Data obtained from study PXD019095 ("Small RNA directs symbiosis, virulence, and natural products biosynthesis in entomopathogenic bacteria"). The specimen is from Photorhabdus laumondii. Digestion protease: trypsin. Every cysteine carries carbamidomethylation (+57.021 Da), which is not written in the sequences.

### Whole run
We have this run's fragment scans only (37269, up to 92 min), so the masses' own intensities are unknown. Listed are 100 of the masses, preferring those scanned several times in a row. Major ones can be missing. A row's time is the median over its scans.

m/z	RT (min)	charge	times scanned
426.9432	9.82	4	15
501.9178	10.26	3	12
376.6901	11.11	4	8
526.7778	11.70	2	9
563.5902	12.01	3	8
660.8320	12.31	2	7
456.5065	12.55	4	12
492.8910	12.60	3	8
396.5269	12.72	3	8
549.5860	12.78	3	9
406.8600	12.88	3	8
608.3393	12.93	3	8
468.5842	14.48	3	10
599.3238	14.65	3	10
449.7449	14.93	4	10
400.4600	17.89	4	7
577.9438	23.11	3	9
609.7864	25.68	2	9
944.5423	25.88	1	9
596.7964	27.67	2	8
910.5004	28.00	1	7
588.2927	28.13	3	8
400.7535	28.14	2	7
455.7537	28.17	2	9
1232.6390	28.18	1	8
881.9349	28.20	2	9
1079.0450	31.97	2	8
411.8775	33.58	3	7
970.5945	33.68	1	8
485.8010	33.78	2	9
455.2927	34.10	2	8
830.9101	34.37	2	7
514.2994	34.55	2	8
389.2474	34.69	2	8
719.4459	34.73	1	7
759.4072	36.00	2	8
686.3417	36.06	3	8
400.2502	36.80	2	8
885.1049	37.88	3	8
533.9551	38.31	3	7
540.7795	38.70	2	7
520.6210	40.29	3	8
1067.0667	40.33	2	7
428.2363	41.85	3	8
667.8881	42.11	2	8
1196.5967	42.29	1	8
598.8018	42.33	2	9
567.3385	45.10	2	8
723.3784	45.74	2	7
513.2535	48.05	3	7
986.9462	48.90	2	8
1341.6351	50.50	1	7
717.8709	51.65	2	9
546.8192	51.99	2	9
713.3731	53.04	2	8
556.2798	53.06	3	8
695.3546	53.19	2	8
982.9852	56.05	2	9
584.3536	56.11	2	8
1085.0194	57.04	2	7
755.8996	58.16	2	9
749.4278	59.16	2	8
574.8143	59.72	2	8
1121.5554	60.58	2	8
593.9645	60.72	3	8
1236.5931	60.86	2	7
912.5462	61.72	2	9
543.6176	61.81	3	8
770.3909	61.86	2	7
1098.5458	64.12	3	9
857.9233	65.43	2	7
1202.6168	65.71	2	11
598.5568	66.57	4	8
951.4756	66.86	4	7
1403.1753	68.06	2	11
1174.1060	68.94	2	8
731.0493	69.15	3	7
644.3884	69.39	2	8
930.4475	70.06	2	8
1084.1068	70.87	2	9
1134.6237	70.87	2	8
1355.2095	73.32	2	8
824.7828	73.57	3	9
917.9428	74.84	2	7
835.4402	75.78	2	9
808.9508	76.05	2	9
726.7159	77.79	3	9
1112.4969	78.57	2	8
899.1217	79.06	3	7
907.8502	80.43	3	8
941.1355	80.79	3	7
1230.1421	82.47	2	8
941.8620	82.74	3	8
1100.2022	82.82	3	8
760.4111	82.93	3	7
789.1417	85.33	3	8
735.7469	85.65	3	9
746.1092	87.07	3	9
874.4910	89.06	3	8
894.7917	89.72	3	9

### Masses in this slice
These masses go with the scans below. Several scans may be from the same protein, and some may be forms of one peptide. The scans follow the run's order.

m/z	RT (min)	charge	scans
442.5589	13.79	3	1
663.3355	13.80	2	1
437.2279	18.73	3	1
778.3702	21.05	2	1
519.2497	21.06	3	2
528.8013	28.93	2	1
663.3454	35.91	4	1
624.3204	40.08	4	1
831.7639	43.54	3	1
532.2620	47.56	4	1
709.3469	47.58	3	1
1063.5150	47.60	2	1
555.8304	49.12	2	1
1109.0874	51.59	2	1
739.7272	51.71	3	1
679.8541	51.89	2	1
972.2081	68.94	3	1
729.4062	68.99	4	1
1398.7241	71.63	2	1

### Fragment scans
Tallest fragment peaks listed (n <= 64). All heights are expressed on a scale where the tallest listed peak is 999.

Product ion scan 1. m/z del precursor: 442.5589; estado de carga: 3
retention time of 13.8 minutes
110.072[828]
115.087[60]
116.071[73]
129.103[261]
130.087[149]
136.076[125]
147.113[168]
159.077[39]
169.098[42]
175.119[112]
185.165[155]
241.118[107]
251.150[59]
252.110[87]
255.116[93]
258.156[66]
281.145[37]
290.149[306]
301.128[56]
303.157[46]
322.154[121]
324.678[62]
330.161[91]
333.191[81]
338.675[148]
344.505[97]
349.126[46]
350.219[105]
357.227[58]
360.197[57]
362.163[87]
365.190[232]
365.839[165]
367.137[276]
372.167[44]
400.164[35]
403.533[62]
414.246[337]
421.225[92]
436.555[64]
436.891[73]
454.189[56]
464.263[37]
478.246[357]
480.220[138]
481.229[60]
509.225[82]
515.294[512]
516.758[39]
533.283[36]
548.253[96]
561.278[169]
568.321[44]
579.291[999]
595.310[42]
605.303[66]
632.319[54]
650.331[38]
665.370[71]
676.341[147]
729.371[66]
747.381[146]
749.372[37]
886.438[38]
Fragment assignments:
immonium H	110.07
int(TG)	159.08
int(PA)	169.10
y1	175.12
a2	185.17
int(LH)	251.15
int(HN)	252.11
y2-64	258.16
b5-18(2+)	281.15
b5(2+)	290.15
y2	322.15
b6-17(2+)	330.16
b6(2+)	338.68
b3	350.22
y3-64	357.23
b7-18(2+)	365.19
int(HND)	367.14
y4-64	414.25
y3	421.23
parent-18(3+)	436.56
parent-18(3+) iso1	436.89
b4	464.26
y4	478.25
y9-17(2+)	480.22
y5-64	515.29
y10-18(2+)	548.25
b5-18	561.28
b5	579.29
y6-18	632.32
y6	650.33
b6	676.34
b7-18	729.37
b7	747.38
Proposed sequence: VLHNDPATGVM(ox)R
How sure: 99%

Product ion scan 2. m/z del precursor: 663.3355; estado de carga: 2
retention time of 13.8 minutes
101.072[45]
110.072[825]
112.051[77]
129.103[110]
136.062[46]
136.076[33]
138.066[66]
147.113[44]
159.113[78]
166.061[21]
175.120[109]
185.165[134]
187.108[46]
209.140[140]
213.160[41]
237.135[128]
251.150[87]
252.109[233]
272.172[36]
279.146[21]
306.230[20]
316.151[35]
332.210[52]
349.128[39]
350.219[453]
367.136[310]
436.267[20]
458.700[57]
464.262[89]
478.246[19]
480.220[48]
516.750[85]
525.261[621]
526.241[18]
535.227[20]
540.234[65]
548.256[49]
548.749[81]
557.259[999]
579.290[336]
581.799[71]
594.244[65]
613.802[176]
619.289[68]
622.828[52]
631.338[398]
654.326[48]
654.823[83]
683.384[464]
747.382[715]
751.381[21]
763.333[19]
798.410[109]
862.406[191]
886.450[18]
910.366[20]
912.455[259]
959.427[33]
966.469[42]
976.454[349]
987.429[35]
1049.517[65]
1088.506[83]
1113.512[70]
The same neutral mass as scan 1, at another charge and at about the same time. Recurring here: scan 1's b3, b4, b5, b7, y1 and y4.
Fragment assignments:
immonium H	110.07
y1	175.12
a2	185.17
b2	213.16
int(LH)	251.15
int(HN)	252.11
b3-18	332.21
b3	350.22
int(HND)	367.14
a4	436.27
b4	464.26
y4	478.25
y9-17(2+)	480.22
y10-64(2+)	525.26
y10-18(2+)	548.26
y10-17(2+)	548.75
y10(2+)	557.26
b5	579.29
y11-64(2+)	581.80
y11(2+)	613.80
parent-64(2+)	631.34
parent-18(2+)	654.33
parent-17(2+)	654.82
y7-64	683.38
b7	747.38
y8-64	798.41
y8	862.41
y9-64	912.46
y9-17	959.43
y9	976.45
y10-64	1049.52
y10	1113.51
Proposed sequence: VLHNDPATGVM(ox)R
How sure: 99%

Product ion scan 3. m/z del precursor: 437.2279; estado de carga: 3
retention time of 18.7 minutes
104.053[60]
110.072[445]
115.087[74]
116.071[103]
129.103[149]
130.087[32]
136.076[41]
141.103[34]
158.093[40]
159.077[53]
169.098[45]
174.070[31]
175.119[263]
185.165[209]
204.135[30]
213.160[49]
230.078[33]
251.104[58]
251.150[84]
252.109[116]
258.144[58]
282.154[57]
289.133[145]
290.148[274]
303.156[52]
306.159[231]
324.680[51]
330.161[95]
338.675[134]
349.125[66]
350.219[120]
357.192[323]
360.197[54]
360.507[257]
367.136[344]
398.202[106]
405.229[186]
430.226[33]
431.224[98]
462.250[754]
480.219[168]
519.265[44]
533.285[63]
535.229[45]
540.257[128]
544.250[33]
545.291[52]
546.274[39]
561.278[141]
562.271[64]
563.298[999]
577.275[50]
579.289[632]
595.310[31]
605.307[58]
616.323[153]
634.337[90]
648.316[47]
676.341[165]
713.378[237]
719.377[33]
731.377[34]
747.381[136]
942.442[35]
Against scan 1, the neutral mass is about 15.99 Da lighter. The peaks in common include scan 1's b3, b5, b5(2+), b6, b6(2+), b7 and y1. Moved by the same mass: scan 1's y2 to 306.16, y3 to 405.23, y4 to 462.25, y6 to 634.34.
Fragment assignments:
immonium M	104.05
immonium H	110.07
int(PA-28)	141.10
y1-17	158.09
int(TG)	159.08
int(PA)	169.10
y1	175.12
a2	185.17
b2	213.16
int(ND)	230.08
int(LH)	251.15
int(HN)	252.11
int(TGV)	258.14
y5(2+)	282.15
y2-17	289.13
b5(2+)	290.15
y2	306.16
b6-17(2+)	330.16
b6(2+)	338.68
b3	350.22
y7-18(2+)	357.19
int(HND)	367.14
y3	405.23
parent-18(3+)	431.22
y4	462.25
int(LHND)	480.22
y10-18(2+)	540.26
y5-18	545.29
y5-17	546.27
b5-18	561.28
y5	563.30
b5	579.29
y6-18	616.32
y6	634.34
b6	676.34
y7-18	713.38
a7	719.38
b7	747.38
y9-18	942.44
Proposed sequence: VLHNDPATGVMR
How sure: 99%

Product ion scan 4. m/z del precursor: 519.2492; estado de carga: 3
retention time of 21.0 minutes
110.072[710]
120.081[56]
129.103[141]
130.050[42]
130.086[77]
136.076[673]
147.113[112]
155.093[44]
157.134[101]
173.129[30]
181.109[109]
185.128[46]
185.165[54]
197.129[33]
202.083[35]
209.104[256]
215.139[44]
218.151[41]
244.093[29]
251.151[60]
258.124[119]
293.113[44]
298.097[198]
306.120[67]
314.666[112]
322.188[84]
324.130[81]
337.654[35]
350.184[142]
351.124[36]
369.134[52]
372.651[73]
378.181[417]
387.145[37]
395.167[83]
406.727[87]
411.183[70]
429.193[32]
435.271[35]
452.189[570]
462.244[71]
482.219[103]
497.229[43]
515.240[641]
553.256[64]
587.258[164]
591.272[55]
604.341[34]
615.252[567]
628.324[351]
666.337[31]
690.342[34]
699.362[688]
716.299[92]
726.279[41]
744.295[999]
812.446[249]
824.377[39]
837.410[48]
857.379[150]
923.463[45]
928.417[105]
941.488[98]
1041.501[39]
Fragment assignments:
immonium H	110.07
y1-18	129.10
y1-17	130.09
immonium Y	136.08
y1	147.11
int(IA-28)	157.13
a2	181.11
int(IA)	185.13
b2	209.10
y2	218.15
int(DAG)	244.09
int(IH)	251.15
y4(2+)	258.12
int(YE)	293.11
int(HC)	298.10
b3-18	306.12
y5(2+)	314.67
int(AIH)	322.19
b3	324.13
y6(2+)	350.18
int(HCA)	369.13
b7(2+)	372.65
y3	378.18
b4	395.17
y7(2+)	406.73
int(IHC)	411.18
b8(2+)	429.19
int(IAIH)	435.27
b5	452.19
y8-18(2+)	462.24
int(AIHC)	482.22
y4-18	497.23
y4	515.24
a6	587.26
b6	615.25
y5	628.32
y6	699.36
a7	716.30
b7-18	726.28
b7	744.30
y7	812.45
b8	857.38
b9	928.42
y8	941.49
b10	1041.50
Proposed sequence: HADAGYEIAIHCAK
How sure: 99%

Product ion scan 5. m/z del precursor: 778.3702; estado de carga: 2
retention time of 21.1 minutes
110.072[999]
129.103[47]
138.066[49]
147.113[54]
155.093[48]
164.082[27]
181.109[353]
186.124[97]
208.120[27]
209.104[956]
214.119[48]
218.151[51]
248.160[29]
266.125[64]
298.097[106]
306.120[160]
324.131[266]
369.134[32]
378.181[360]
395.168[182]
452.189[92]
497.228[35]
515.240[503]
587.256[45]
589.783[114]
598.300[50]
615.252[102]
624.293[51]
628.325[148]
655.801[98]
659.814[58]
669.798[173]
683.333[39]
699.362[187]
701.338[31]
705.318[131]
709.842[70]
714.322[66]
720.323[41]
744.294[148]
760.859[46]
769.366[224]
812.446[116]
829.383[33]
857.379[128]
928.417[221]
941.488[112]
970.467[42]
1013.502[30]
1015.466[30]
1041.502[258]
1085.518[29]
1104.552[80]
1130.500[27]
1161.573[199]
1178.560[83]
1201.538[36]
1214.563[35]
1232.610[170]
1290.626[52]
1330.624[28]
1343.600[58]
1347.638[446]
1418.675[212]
Same neutral mass as scan 4, at another charge and at about the same time. Recurring here: that scan's y1, y2, y3, y4, y5, y6, y7 and y8.
Fragment assignments:
immonium H	110.07
y1-18	129.10
y1	147.11
a2	181.11
b2	209.10
y2	218.15
int(HC)	298.10
b3-18	306.12
b3	324.13
int(HCA)	369.13
y3	378.18
b4	395.17
b5	452.19
y4-18	497.23
y4	515.24
a6	587.26
b11(2+)	589.78
b6	615.25
y5	628.33
b12(2+)	669.80
y6	699.36
b13(2+)	705.32
y13(2+)	709.84
b7	744.29
parent-18(2+)	769.37
y7	812.45
a8	829.38
b8	857.38
b9	928.42
y8	941.49
a10	1013.50
b10	1041.50
y9	1104.55
y10	1161.57
b11	1178.56
y11	1232.61
y12	1347.64
y13	1418.68
Proposed sequence: HADAGYEIAIHCAK
How sure: 99%

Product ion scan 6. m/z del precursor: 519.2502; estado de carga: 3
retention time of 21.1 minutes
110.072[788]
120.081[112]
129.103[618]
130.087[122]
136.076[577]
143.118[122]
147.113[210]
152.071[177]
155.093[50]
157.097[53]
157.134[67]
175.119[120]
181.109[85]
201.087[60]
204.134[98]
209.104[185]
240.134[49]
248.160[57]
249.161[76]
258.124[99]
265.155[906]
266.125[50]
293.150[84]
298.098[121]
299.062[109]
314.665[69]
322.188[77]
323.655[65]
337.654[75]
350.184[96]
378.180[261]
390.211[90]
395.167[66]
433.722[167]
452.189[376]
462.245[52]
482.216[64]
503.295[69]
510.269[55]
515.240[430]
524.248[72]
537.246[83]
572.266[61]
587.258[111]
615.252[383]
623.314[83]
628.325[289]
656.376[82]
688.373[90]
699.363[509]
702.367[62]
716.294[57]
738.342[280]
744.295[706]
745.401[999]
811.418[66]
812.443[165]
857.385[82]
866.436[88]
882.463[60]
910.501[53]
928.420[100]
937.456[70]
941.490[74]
The same neutral mass as scan 5, in a different charge state and at about the same time. Shared peaks include scan 5's b9, y1, y3, y4, y5, y6, y7 and y8.
Fragment assignments:
immonium H	110.07
y1-18	129.10
y1-17	130.09
immonium Y	136.08
y1	147.11
a2	181.11
b2	209.10
y4(2+)	258.12
int(HC)	298.10
y5(2+)	314.67
int(AIH)	322.19
y6(2+)	350.18
y3	378.18
b4	395.17
b5	452.19
y8-18(2+)	462.25
int(AIHC)	482.22
y4	515.24
a6	587.26
b6	615.25
y5	628.33
y6	699.36
a7	716.29
b7	744.30
y7	812.44
b8	857.39
b9	928.42
y8	941.49
Proposed sequence: HADAGYEIAIHCAK
How sure: 99%

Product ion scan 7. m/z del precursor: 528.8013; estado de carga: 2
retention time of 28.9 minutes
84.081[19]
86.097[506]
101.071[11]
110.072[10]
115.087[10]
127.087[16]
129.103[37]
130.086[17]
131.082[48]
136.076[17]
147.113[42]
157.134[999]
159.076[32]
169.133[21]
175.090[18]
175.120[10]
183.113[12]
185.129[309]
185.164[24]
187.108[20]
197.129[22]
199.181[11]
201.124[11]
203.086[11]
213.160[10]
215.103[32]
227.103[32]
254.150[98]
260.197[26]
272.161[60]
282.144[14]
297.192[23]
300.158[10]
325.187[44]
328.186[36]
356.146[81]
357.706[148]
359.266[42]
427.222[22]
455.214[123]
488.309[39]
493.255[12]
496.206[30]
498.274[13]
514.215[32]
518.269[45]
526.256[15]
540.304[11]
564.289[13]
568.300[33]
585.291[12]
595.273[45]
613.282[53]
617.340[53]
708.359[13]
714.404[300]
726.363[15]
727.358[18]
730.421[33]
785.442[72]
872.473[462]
Fragment assignments:
immonium K-17	84.08
immonium L/I	86.10
y1-18	129.10
y1-17	130.09
int(SA-28)	131.08
y1	147.11
a2	157.13
int(SA)	159.08
int(IS-18)	183.11
b2	185.13
int(VI-28)	185.16
int(IS)	201.12
int(VI)	213.16
int(PE)	227.10
b3-18	254.15
y2	260.20
b3	272.16
b4-18	325.19
int(PEE)	356.15
y6(2+)	357.71
y3	359.27
int(PEEV)	455.21
y4	488.31
int(PEEVI)	568.30
y6	714.40
y7	785.44
y8	872.47
Proposed sequence: AISAPEEVIK
How sure: 99%

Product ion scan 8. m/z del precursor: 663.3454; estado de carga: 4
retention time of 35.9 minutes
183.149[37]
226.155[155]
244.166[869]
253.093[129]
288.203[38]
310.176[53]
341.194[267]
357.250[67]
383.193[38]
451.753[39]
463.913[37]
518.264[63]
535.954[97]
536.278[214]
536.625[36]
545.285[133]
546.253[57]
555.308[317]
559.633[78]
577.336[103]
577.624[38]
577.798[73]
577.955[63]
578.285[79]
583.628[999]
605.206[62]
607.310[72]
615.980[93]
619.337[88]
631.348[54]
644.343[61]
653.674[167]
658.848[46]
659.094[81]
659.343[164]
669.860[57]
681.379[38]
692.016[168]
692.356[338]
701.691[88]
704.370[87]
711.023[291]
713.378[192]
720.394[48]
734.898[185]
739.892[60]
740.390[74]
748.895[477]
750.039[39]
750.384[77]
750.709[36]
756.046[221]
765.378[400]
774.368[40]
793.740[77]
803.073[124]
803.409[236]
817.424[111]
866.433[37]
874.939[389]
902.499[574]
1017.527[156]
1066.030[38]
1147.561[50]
Fragment assignments:
y2-18	226.16
y2	244.17
int(HD)	253.09
b6(2+)	341.19
y3	357.25
int(PLN(deam)G)	383.19
y8(2+)	451.75
b15(3+)	545.29
int(PLN(deam)GY)	546.25
b10(2+)	555.31
y5	577.34
y10(2+)	577.80
b16(3+)	583.63
b17(3+)	615.98
b11(2+)	619.34
b18(3+)	653.67
parent-18(4+)	658.85
parent-17(4+)	659.09
int(PLN(deam)GYL)	659.34
b12(2+)	669.86
b6	681.38
b19(3+)	692.02
y6	692.36
b13-18(2+)	704.37
b20(3+)	711.02
b13(2+)	713.38
b14-18(2+)	739.89
b14-18(2+) iso1	740.39
b14(2+)	748.90
b21(3+)	765.38
b22(3+)	803.07
b22(3+) iso1	803.41
b15(2+)	817.42
b16-17(2+)	866.43
b16(2+)	874.94
y8	902.50
y9	1017.53
b20(2+)	1066.03
b21(2+)	1147.56
Proposed sequence: RGVRPDLVTDQTSAHDPLN(deam)GYLPK
How sure: 99%

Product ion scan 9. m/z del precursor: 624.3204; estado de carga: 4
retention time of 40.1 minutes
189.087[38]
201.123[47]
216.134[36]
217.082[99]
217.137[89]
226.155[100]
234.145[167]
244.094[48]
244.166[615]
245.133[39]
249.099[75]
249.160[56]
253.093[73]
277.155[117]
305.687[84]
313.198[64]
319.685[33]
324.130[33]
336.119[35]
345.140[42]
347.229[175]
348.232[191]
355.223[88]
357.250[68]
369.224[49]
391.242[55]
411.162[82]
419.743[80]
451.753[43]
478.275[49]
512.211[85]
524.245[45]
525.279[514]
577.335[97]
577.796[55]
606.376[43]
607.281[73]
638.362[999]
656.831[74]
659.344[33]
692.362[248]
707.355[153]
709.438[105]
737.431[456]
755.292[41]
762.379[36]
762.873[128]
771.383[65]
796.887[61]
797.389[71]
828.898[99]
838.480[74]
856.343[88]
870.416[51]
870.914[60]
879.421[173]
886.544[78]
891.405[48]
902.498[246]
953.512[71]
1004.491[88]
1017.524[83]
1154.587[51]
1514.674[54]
Compared with scan 8, this peptide measures about 156.10 Da lighter. Recurring here: scan 8's y2, y3, y5, y6, y8, y8(2+), y9 and y10(2+). Shifted by that mass, divided by the ion's charge: scan 8's b6 to 525.28 (b5 here), b16(2+) to 796.89 (b15(2+) here).
Fragment assignments:
int(TS)	189.09
int(VT)	201.12
int(TD)	217.08
y2-18	226.16
int(DQ)	244.09
y2	244.17
int(YL-28)	249.16
int(HD)	253.09
int(YL)	277.16
b3	313.20
b6(2+)	319.69
int(AHD)	324.13
int(N(deam)GY)	336.12
int(TDQ)	345.14
y3	357.25
int(SAHD)	411.16
b8(2+)	419.74
y8(2+)	451.75
b5	525.28
y5	577.34
y10(2+)	577.80
b6	638.36
y12(2+)	656.83
int(PLN(deam)GYL)	659.34
y6	692.36
y13(2+)	707.36
a7	709.44
b7	737.43
y14-18(2+)	762.38
y14-17(2+)	762.87
y14(2+)	771.38
b15(2+)	796.89
b15(2+) iso1	797.39
y15(2+)	828.90
b8	838.48
y16-18(2+)	870.42
y16-17(2+)	870.91
y16(2+)	879.42
y8	902.50
b9	953.51
y9	1017.52
y10	1154.59
Proposed sequence: GVRPDLVTDQTSAHDPLN(deam)GYLPK
How sure: 99%

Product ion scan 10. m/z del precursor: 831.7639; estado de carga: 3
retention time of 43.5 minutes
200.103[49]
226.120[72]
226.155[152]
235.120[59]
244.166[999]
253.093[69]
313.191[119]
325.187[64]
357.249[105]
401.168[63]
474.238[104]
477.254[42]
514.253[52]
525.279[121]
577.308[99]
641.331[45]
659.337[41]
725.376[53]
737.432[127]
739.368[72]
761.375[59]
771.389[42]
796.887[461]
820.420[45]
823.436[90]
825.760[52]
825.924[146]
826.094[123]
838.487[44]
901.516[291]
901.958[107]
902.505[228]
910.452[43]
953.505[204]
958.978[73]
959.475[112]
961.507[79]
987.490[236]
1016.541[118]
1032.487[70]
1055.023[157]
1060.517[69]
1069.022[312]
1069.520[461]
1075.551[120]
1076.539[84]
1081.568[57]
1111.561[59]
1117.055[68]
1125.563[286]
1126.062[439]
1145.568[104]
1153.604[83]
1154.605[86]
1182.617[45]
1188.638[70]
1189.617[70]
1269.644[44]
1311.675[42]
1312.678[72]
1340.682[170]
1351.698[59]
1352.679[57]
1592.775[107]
Compared with scan 9, the neutral mass is about 0.98 Da lighter. Shared peaks include that scan's b5, b7, b8, b9, b15(2+), y2 and y3. Shifted by that mass, divided by the ion's charge: that scan's y8 to 901.52, y9 to 1016.54, y10 to 1153.60, y10(2+) to 577.31.
Fragment assignments:
y2-18	226.16
y2	244.17
int(HD)	253.09
int(PLN)	325.19
y3	357.25
b9(2+)	477.25
b5	525.28
y10(2+)	577.31
b7	737.43
b14(2+)	739.37
b15(2+)	796.89
parent-18(3+)	825.76
parent-17(3+)	826.09
b8	838.49
y8	901.52
b17(2+)	901.96
y8 iso1	902.51
b9	953.51
b18(2+)	958.98
b18(2+) iso1	959.48
b19(2+)	987.49
y9	1016.54
b20-17(2+)	1060.52
b20(2+)	1069.02
b20(2+) iso1	1069.52
b10	1081.57
b21-17(2+)	1117.06
b21(2+)	1125.56
b21(2+) iso1	1126.06
y10	1153.60
a11	1154.61
b11	1182.62
b12	1269.64
y12	1311.68
a13	1312.68
b13	1340.68
b15	1592.78
Proposed sequence: GVRPDLVTDQTSAHDPLNGYLPK
How sure: 99%

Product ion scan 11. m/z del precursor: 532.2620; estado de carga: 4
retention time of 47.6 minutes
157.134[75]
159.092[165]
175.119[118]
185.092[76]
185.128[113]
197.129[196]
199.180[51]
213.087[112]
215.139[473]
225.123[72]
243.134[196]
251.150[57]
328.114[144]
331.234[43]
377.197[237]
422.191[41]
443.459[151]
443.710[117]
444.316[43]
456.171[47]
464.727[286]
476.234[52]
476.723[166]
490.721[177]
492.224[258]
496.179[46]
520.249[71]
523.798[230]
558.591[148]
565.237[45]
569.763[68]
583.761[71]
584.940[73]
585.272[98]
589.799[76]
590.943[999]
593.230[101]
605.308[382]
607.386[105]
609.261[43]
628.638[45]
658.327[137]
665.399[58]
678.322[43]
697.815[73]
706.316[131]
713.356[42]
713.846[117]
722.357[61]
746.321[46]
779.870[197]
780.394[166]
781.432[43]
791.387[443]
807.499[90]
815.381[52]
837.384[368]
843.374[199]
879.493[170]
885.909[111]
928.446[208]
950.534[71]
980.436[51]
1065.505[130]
Fragment assignments:
immonium W	159.09
y1	175.12
int(PD-28)	185.09
int(PD)	213.09
a2	215.14
b2-18	225.12
b2	243.13
int(HL)	251.15
int(PDD)	328.11
y3	377.20
y14(4+)	443.46
y14(4+) iso1	443.71
int(PDDQ)	456.17
y7(2+)	464.73
y4	492.22
int(DDQH)	496.18
y12(3+)	520.25
y13(3+)	558.59
y9(2+)	589.80
y14(3+)	590.94
int(PDDQH)	593.23
y5	605.31
y15(3+)	628.64
y10(2+)	658.33
int(PDDQHL)	706.32
y11-18(2+)	713.36
y11-17(2+)	713.85
y11(2+)	722.36
y12(2+)	779.87
y6	791.39
y13(2+)	837.38
y14(2+)	885.91
y7	928.45
y8	1065.51
Proposed sequence: ELLPDDQHLHHWLDMAR
How sure: 99%

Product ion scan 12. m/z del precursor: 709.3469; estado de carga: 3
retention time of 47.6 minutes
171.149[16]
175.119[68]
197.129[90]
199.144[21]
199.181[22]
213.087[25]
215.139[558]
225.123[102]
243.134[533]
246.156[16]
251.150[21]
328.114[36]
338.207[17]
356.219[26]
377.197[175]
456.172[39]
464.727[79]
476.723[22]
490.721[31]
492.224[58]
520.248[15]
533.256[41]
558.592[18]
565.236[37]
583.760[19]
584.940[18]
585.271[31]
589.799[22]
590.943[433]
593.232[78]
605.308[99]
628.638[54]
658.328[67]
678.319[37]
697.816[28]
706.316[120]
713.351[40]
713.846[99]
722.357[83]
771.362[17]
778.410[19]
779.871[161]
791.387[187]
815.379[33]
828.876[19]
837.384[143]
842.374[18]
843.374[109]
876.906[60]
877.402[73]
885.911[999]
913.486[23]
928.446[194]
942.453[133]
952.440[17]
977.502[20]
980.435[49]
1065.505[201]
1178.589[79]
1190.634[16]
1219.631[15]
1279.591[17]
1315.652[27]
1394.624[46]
Same neutral mass as scan 11, at another charge and at about the same time. The peaks in common include that scan's y9(2+), y10(2+), y11(2+), y12(2+), y13(2+), y14(2+), y14(3+) and y15(3+).
Fragment assignments:
y1	175.12
int(PD)	213.09
a2	215.14
b2-18	225.12
b2	243.13
y2	246.16
int(HL)	251.15
int(PDD)	328.11
b3-18	338.21
b3	356.22
y3	377.20
int(PDDQ)	456.17
y7(2+)	464.73
y4	492.22
y8(2+)	533.26
y9(2+)	589.80
y14(3+)	590.94
int(PDDQH)	593.23
y5	605.31
y15(3+)	628.64
y10(2+)	658.33
int(PDDQHL)	706.32
y11-18(2+)	713.35
y11-17(2+)	713.85
y11(2+)	722.36
y12-17(2+)	771.36
y12(2+)	779.87
y6	791.39
y13-17(2+)	828.88
y13(2+)	837.38
y14-18(2+)	876.91
y14-17(2+)	877.40
y14(2+)	885.91
y7	928.45
y15(2+)	942.45
y8	1065.51
y9	1178.59
y10	1315.65
Proposed sequence: ELLPDDQHLHHWLDMAR
How sure: 99%

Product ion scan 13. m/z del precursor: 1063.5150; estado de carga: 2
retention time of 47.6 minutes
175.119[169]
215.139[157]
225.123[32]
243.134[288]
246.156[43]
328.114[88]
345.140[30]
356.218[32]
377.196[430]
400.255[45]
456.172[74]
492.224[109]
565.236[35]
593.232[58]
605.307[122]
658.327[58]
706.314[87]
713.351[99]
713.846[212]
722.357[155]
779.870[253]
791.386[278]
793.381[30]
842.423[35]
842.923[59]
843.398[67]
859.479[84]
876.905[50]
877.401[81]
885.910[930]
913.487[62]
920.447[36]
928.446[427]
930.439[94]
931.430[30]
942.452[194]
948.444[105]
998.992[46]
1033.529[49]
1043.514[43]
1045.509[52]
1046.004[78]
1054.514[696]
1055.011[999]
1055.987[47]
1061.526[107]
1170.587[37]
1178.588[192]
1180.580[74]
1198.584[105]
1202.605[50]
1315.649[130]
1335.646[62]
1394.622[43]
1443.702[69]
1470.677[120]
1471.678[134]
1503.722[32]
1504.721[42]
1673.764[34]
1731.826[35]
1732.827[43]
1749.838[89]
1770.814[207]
Same neutral mass as scan 12, in a different charge state and at about the same time. The peaks in common include scan 12's y7, y9, y10, y10(2+), y11(2+), y12(2+), y14(2+) and y15(2+).
Fragment assignments:
y1	175.12
a2	215.14
b2-18	225.12
b2	243.13
y2	246.16
int(PDD)	328.11
b3	356.22
y3	377.20
int(PDDQ)	456.17
y4	492.22
int(PDDQH)	593.23
y5	605.31
y10(2+)	658.33
int(PDDQHL)	706.31
y11-18(2+)	713.35
y11-17(2+)	713.85
y11(2+)	722.36
y12(2+)	779.87
y6	791.39
y14-18(2+)	876.91
y14-17(2+)	877.40
y14(2+)	885.91
a8	920.45
y7	928.45
b8-18	930.44
b8-18 iso1	931.43
y15(2+)	942.45
b8	948.44
y16(2+)	998.99
a9	1033.53
b9-18	1043.51
parent-18(2+)	1054.51
parent-17(2+)	1055.01
b9	1061.53
a10	1170.59
y9	1178.59
b10-18	1180.58
b10	1198.58
y10	1315.65
b11	1335.65
y11	1443.70
b12-18	1503.72
b12-18 iso1	1504.72
y13	1673.76
b14-18	1731.83
b14-18 iso1	1732.83
b14	1749.84
y14	1770.81
Proposed sequence: ELLPDDQHLHHWLDMAR
How sure: 99%

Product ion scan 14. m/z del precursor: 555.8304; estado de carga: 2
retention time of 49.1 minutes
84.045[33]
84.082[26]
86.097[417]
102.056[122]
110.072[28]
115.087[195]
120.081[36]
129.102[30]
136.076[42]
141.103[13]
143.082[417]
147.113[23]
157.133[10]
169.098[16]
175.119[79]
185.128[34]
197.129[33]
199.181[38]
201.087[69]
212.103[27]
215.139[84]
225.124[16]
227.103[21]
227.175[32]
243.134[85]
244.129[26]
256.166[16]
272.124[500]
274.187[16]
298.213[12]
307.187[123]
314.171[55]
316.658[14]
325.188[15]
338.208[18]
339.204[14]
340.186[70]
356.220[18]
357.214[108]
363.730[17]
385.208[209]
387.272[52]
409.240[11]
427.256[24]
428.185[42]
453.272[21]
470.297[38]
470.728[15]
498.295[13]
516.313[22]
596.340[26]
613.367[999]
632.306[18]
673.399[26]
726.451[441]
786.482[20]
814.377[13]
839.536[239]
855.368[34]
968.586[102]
Fragment assignments:
immonium E-18	84.05
immonium L/I	86.10
immonium E	102.06
a2	115.09
b2	143.08
y1	175.12
int(IL-28)	199.18
int(AE)	201.09
int(EI-28)	215.14
int(EI-18)	225.12
int(PE)	227.10
int(IL)	227.18
int(EI)	243.13
a3	244.13
b3	272.12
y2	274.19
y5(2+)	307.19
int(AEI)	314.17
int(EIL-18)	338.21
int(LPE)	340.19
int(EIL)	356.22
a4	357.21
y6(2+)	363.73
b4	385.21
y3	387.27
int(AEIL)	427.26
int(EILP)	453.27
a5	470.30
b5	498.30
y4	516.31
y5-17	596.34
y5	613.37
y6	726.45
y7	839.54
y8	968.59
Proposed sequence: AAEILPELVR
How sure: 99%

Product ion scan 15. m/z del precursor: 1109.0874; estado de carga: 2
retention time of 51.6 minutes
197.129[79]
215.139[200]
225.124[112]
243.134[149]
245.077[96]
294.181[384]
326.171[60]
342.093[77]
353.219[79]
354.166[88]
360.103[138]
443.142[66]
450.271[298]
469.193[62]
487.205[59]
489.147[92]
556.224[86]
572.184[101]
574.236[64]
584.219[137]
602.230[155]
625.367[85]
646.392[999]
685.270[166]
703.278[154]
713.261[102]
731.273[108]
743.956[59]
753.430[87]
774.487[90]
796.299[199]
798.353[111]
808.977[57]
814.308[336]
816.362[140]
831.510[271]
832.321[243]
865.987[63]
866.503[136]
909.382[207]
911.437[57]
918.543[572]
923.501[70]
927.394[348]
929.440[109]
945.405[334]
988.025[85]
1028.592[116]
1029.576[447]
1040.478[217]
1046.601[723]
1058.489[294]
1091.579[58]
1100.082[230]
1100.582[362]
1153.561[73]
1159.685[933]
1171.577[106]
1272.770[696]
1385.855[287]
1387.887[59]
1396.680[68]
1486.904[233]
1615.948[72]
Fragment assignments:
int(PV)	197.13
a2	215.14
b2-18	225.12
b2	243.13
int(ED)	245.08
y2	294.18
int(EDD-18)	342.09
int(PVGV)	353.22
b3-18	354.17
int(EDD)	360.10
y4	450.27
b4-18	469.19
b4	487.21
int(EDDE)	489.15
a5	574.24
b5-18	584.22
b5	602.23
y6	646.39
a6	703.28
b6-18	713.26
b6	731.27
y14(2+)	743.96
y7	774.49
b7-18	814.31
y8	831.51
b7	832.32
y16(2+)	865.99
y9	918.54
y17(2+)	923.50
b8-18	927.39
b8	945.41
y18(2+)	988.03
y10-18	1028.59
y10-17	1029.58
b9-18	1040.48
y10	1046.60
b9	1058.49
parent-18(2+)	1100.08
parent-17(2+)	1100.58
b10-18	1153.56
y11	1159.69
b10	1171.58
y12	1272.77
y13	1385.86
y14	1486.90
y15	1615.95
Proposed sequence: ELEDDETLLIQSGKPVGVFK
How sure: 99%

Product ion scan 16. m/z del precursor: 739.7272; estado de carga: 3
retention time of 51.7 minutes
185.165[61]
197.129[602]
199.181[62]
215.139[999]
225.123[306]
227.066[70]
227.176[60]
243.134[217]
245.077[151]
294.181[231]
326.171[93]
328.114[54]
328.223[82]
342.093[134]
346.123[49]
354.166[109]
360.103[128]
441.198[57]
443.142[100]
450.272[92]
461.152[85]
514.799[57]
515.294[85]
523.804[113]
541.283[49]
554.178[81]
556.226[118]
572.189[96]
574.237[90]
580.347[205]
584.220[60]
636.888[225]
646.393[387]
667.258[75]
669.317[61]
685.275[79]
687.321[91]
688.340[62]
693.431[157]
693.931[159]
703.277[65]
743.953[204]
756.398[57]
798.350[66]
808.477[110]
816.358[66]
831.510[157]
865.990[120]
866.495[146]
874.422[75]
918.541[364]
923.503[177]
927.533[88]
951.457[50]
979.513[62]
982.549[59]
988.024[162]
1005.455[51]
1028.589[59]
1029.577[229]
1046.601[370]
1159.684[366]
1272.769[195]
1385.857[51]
The same neutral mass as scan 15, at another charge and at about the same time. The peaks in common include scan 15's y10, y11, y12, y13, y14(2+), y16(2+), y17(2+) and y18(2+).
Fragment assignments:
y3(2+)	197.13
int(LL-28)	199.18
a2	215.14
b2-18	225.12
int(ED-18)	227.07
int(LL)	227.18
b2	243.13
int(ED)	245.08
y2	294.18
int(DET-18)	328.11
int(TLL)	328.22
int(EDD-18)	342.09
int(DET)	346.12
b3-18	354.17
int(EDD)	360.10
y4	450.27
int(DDET)	461.15
y10-18(2+)	514.80
y10-17(2+)	515.29
y10(2+)	523.80
y11(2+)	580.35
b5-18	584.22
y12(2+)	636.89
y6	646.39
y13(2+)	693.43
y13(2+) iso1	693.93
y14(2+)	743.95
y15(2+)	808.48
y8	831.51
y16(2+)	865.99
y16(2+) iso1	866.50
y9	918.54
y17(2+)	923.50
y18-17(2+)	979.51
y18(2+)	988.02
y10-18	1028.59
y10-17	1029.58
y10	1046.60
y11	1159.68
y12	1272.77
y13	1385.86
Proposed sequence: ELEDDETLLIQSGKPVGVFK
How sure: 99%

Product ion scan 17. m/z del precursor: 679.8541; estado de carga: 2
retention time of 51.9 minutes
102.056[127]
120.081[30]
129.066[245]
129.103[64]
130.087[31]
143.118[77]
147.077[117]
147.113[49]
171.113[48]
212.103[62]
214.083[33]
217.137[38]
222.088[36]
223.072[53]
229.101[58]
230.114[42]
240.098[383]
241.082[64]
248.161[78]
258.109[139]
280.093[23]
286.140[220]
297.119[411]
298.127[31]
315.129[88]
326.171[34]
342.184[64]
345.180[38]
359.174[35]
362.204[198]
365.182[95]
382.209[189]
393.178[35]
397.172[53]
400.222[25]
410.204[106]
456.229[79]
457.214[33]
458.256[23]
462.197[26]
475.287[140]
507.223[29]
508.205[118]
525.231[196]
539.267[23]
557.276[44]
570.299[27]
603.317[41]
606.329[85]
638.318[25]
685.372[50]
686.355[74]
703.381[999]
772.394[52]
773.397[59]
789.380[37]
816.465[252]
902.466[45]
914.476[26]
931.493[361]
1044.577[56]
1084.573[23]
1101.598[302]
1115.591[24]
Fragment assignments:
a1	102.06
y1-18	129.10
y1-17	130.09
int(GL-28)	143.12
y1	147.11
int(GL)	171.11
int(PM)	229.10
a2	230.11
b2-18	240.10
b2-17	241.08
y2	248.16
b2	258.11
int(GLD)	286.14
b3-18	297.12
b3-18 iso1	298.13
b3	315.13
int(DLP)	326.17
int(LPM)	342.18
y3-17	345.18
y3	362.20
y7-17(2+)	400.22
b4-18	410.20
int(PMLN)	456.23
int(DLPM)	457.21
y4	475.29
b5-18	525.23
int(PMLNT)	557.28
y5	606.33
b6-18	638.32
y6-18	685.37
y6-17	686.36
y6	703.38
y7	816.47
y8	931.49
y9	1044.58
y10-17	1084.57
y10	1101.60
Proposed sequence: EQGLDLPMLNTK
How sure: 99%
Probable second peptide in the scan: IMNVLGEPIDMK (2+), giving b3 359.17, y3 393.18, y5 603.32, y7 789.38, y8 902.47, y10 1115.59

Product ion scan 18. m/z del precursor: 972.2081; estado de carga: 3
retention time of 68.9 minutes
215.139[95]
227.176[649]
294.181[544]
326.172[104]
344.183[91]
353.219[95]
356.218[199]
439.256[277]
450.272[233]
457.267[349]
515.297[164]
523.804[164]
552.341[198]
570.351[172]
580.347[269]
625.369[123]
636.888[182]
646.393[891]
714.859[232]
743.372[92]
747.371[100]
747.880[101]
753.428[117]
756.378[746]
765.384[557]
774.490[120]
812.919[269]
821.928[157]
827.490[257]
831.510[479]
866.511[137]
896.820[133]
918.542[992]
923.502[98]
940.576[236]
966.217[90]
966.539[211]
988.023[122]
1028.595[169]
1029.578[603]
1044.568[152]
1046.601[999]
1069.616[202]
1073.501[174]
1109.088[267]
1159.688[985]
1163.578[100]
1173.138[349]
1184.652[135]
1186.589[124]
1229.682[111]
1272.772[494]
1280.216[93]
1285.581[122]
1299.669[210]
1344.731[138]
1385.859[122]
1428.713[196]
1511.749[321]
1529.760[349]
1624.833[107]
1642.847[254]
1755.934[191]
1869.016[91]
Against scan 15, the neutral mass is about 697.44 Da heavier. The peaks in common include that scan's y8, y9, y10, y11, y12, y13, y17(2+) and y18(2+). Moved by the same mass: scan 15's b2 to 940.58 (b8 here), b4 to 1184.65 (b10 here), b5 to 1299.67 (b11 here), b6 to 1428.71 (b12 here), b7 to 1529.76 (b13 here).
Fragment assignments:
int(TL)	215.14
b2	227.18
y2	294.18
int(IET-18)	326.17
int(IET)	344.18
int(PVGV)	353.22
b3	356.22
b4-18	439.26
y4	450.27
b4	457.27
y10(2+)	523.80
b5-18	552.34
b5	570.35
y11(2+)	580.35
y12(2+)	636.89
y6	646.39
b12(2+)	714.86
b13-18(2+)	756.38
b13(2+)	765.38
y7	774.49
b14-18(2+)	812.92
b14(2+)	821.93
b7	827.49
y8	831.51
y24(3+)	896.82
y9	918.54
y17(2+)	923.50
b8	940.58
parent-17(3+)	966.54
y18(2+)	988.02
y10-18	1028.60
y10-17	1029.58
y19(2+)	1044.57
y10	1046.60
b9	1069.62
y20(2+)	1109.09
y11	1159.69
y21(2+)	1173.14
b10	1184.65
y22(2+)	1229.68
y12	1272.77
b11	1299.67
y24(2+)	1344.73
y13	1385.86
b12	1428.71
b13-18	1511.75
b13	1529.76
b14-18	1624.83
b14	1642.85
b15	1755.93
b16	1869.02
Proposed sequence: IIETLKELEDDETLLIQSGKPVGVFK
How sure: 99%

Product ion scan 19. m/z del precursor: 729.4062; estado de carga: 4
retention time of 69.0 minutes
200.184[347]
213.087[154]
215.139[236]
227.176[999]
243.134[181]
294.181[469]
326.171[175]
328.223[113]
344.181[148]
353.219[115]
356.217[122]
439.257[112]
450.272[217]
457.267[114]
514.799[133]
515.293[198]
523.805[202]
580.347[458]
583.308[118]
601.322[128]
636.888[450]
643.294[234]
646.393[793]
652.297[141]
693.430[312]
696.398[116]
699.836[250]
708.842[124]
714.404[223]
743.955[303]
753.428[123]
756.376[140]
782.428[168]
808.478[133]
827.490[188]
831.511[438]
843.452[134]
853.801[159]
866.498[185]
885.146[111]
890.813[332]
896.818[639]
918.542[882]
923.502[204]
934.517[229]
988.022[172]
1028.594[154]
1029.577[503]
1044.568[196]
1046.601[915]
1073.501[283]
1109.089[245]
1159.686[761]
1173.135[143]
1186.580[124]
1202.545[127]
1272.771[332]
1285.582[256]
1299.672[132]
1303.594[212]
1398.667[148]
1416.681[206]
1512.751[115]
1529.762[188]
The same neutral mass as scan 18, in a different charge state and at about the same time. Recurring here: that scan's y12, y12(2+), y17(2+), y18(2+), y19(2+), y20(2+), y21(2+) and y24(3+).
Fragment assignments:
int(TL)	215.14
b2	227.18
int(IE)	243.13
y2	294.18
int(IET-18)	326.17
a3	328.22
int(IET)	344.18
int(PVGV)	353.22
b3	356.22
b4-18	439.26
y4	450.27
b4	457.27
y10-18(2+)	514.80
y10-17(2+)	515.29
y10(2+)	523.81
y11(2+)	580.35
y12(2+)	636.89
y6	646.39
y13(2+)	693.43
y14(2+)	743.96
b13-18(2+)	756.38
y21(3+)	782.43
y15(2+)	808.48
b7	827.49
y8	831.51
y23(3+)	853.80
y24(3+)	896.82
y9	918.54
y17(2+)	923.50
y25(3+)	934.52
y18(2+)	988.02
y10-18	1028.59
y10-17	1029.58
y19(2+)	1044.57
y10	1046.60
y20(2+)	1109.09
y11	1159.69
y21(2+)	1173.14
y12	1272.77
b11	1299.67
b13	1529.76
Proposed sequence: IIETLKELEDDETLLIQSGKPVGVFK
How sure: 99%

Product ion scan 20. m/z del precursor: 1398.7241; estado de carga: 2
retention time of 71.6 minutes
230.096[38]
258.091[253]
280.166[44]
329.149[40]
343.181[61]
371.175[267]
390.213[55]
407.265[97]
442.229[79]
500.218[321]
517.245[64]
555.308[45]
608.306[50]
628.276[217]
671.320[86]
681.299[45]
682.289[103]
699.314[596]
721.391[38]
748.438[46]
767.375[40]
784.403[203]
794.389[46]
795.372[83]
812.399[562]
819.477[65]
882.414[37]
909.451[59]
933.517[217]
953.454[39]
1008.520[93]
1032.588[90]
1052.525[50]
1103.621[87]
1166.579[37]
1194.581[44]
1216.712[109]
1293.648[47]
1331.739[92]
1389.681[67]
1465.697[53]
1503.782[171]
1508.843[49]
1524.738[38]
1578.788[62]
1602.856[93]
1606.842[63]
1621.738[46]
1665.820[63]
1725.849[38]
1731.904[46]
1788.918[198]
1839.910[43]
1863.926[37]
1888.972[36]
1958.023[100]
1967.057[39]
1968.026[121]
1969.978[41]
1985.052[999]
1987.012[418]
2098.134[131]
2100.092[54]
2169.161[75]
Fragment assignments: no assignments
Proposed sequence: unassigned

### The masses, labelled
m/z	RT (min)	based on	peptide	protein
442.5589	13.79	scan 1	VLHNDPATGVM(ox)R	hutU
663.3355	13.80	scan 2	VLHNDPATGVM(ox)R	hutU
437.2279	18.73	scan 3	VLHNDPATGVMR	hutU
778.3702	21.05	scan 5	HADAGYEIAIHCAK	hutU
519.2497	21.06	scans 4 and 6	HADAGYEIAIHCAK	hutU
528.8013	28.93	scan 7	AISAPEEVIK	hutU
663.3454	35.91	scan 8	RGVRPDLVTDQTSAHDPLN(deam)GYLPK	hutU
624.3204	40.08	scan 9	GVRPDLVTDQTSAHDPLN(deam)GYLPK	hutU
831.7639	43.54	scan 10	GVRPDLVTDQTSAHDPLNGYLPK	hutU
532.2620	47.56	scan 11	ELLPDDQHLHHWLDMAR	hutU
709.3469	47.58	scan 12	ELLPDDQHLHHWLDMAR	hutU
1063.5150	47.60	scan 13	ELLPDDQHLHHWLDMAR	hutU
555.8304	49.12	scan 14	AAEILPELVR	hutU
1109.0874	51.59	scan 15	ELEDDETLLIQSGKPVGVFK	hutU
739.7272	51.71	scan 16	ELEDDETLLIQSGKPVGVFK	hutU
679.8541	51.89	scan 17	EQGLDLPMLNTK	hutU
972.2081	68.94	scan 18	IIETLKELEDDETLLIQSGKPVGVFK	hutU
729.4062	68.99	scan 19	IIETLKELEDDETLLIQSGKPVGVFK	hutU
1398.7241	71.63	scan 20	unassigned	-

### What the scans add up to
- Scans 1, 2, 3, 4, 5, 6, 7, 8, 9, 10, 11, 12, 13, 14, 15, 16, 17, 18 and 19: 10 peptides of Urocanate hydratase (hutU, Q7N295). These scans cover residues 69-94, 245-278, 289-298, 383-399 and 522-559 of its 559 residues.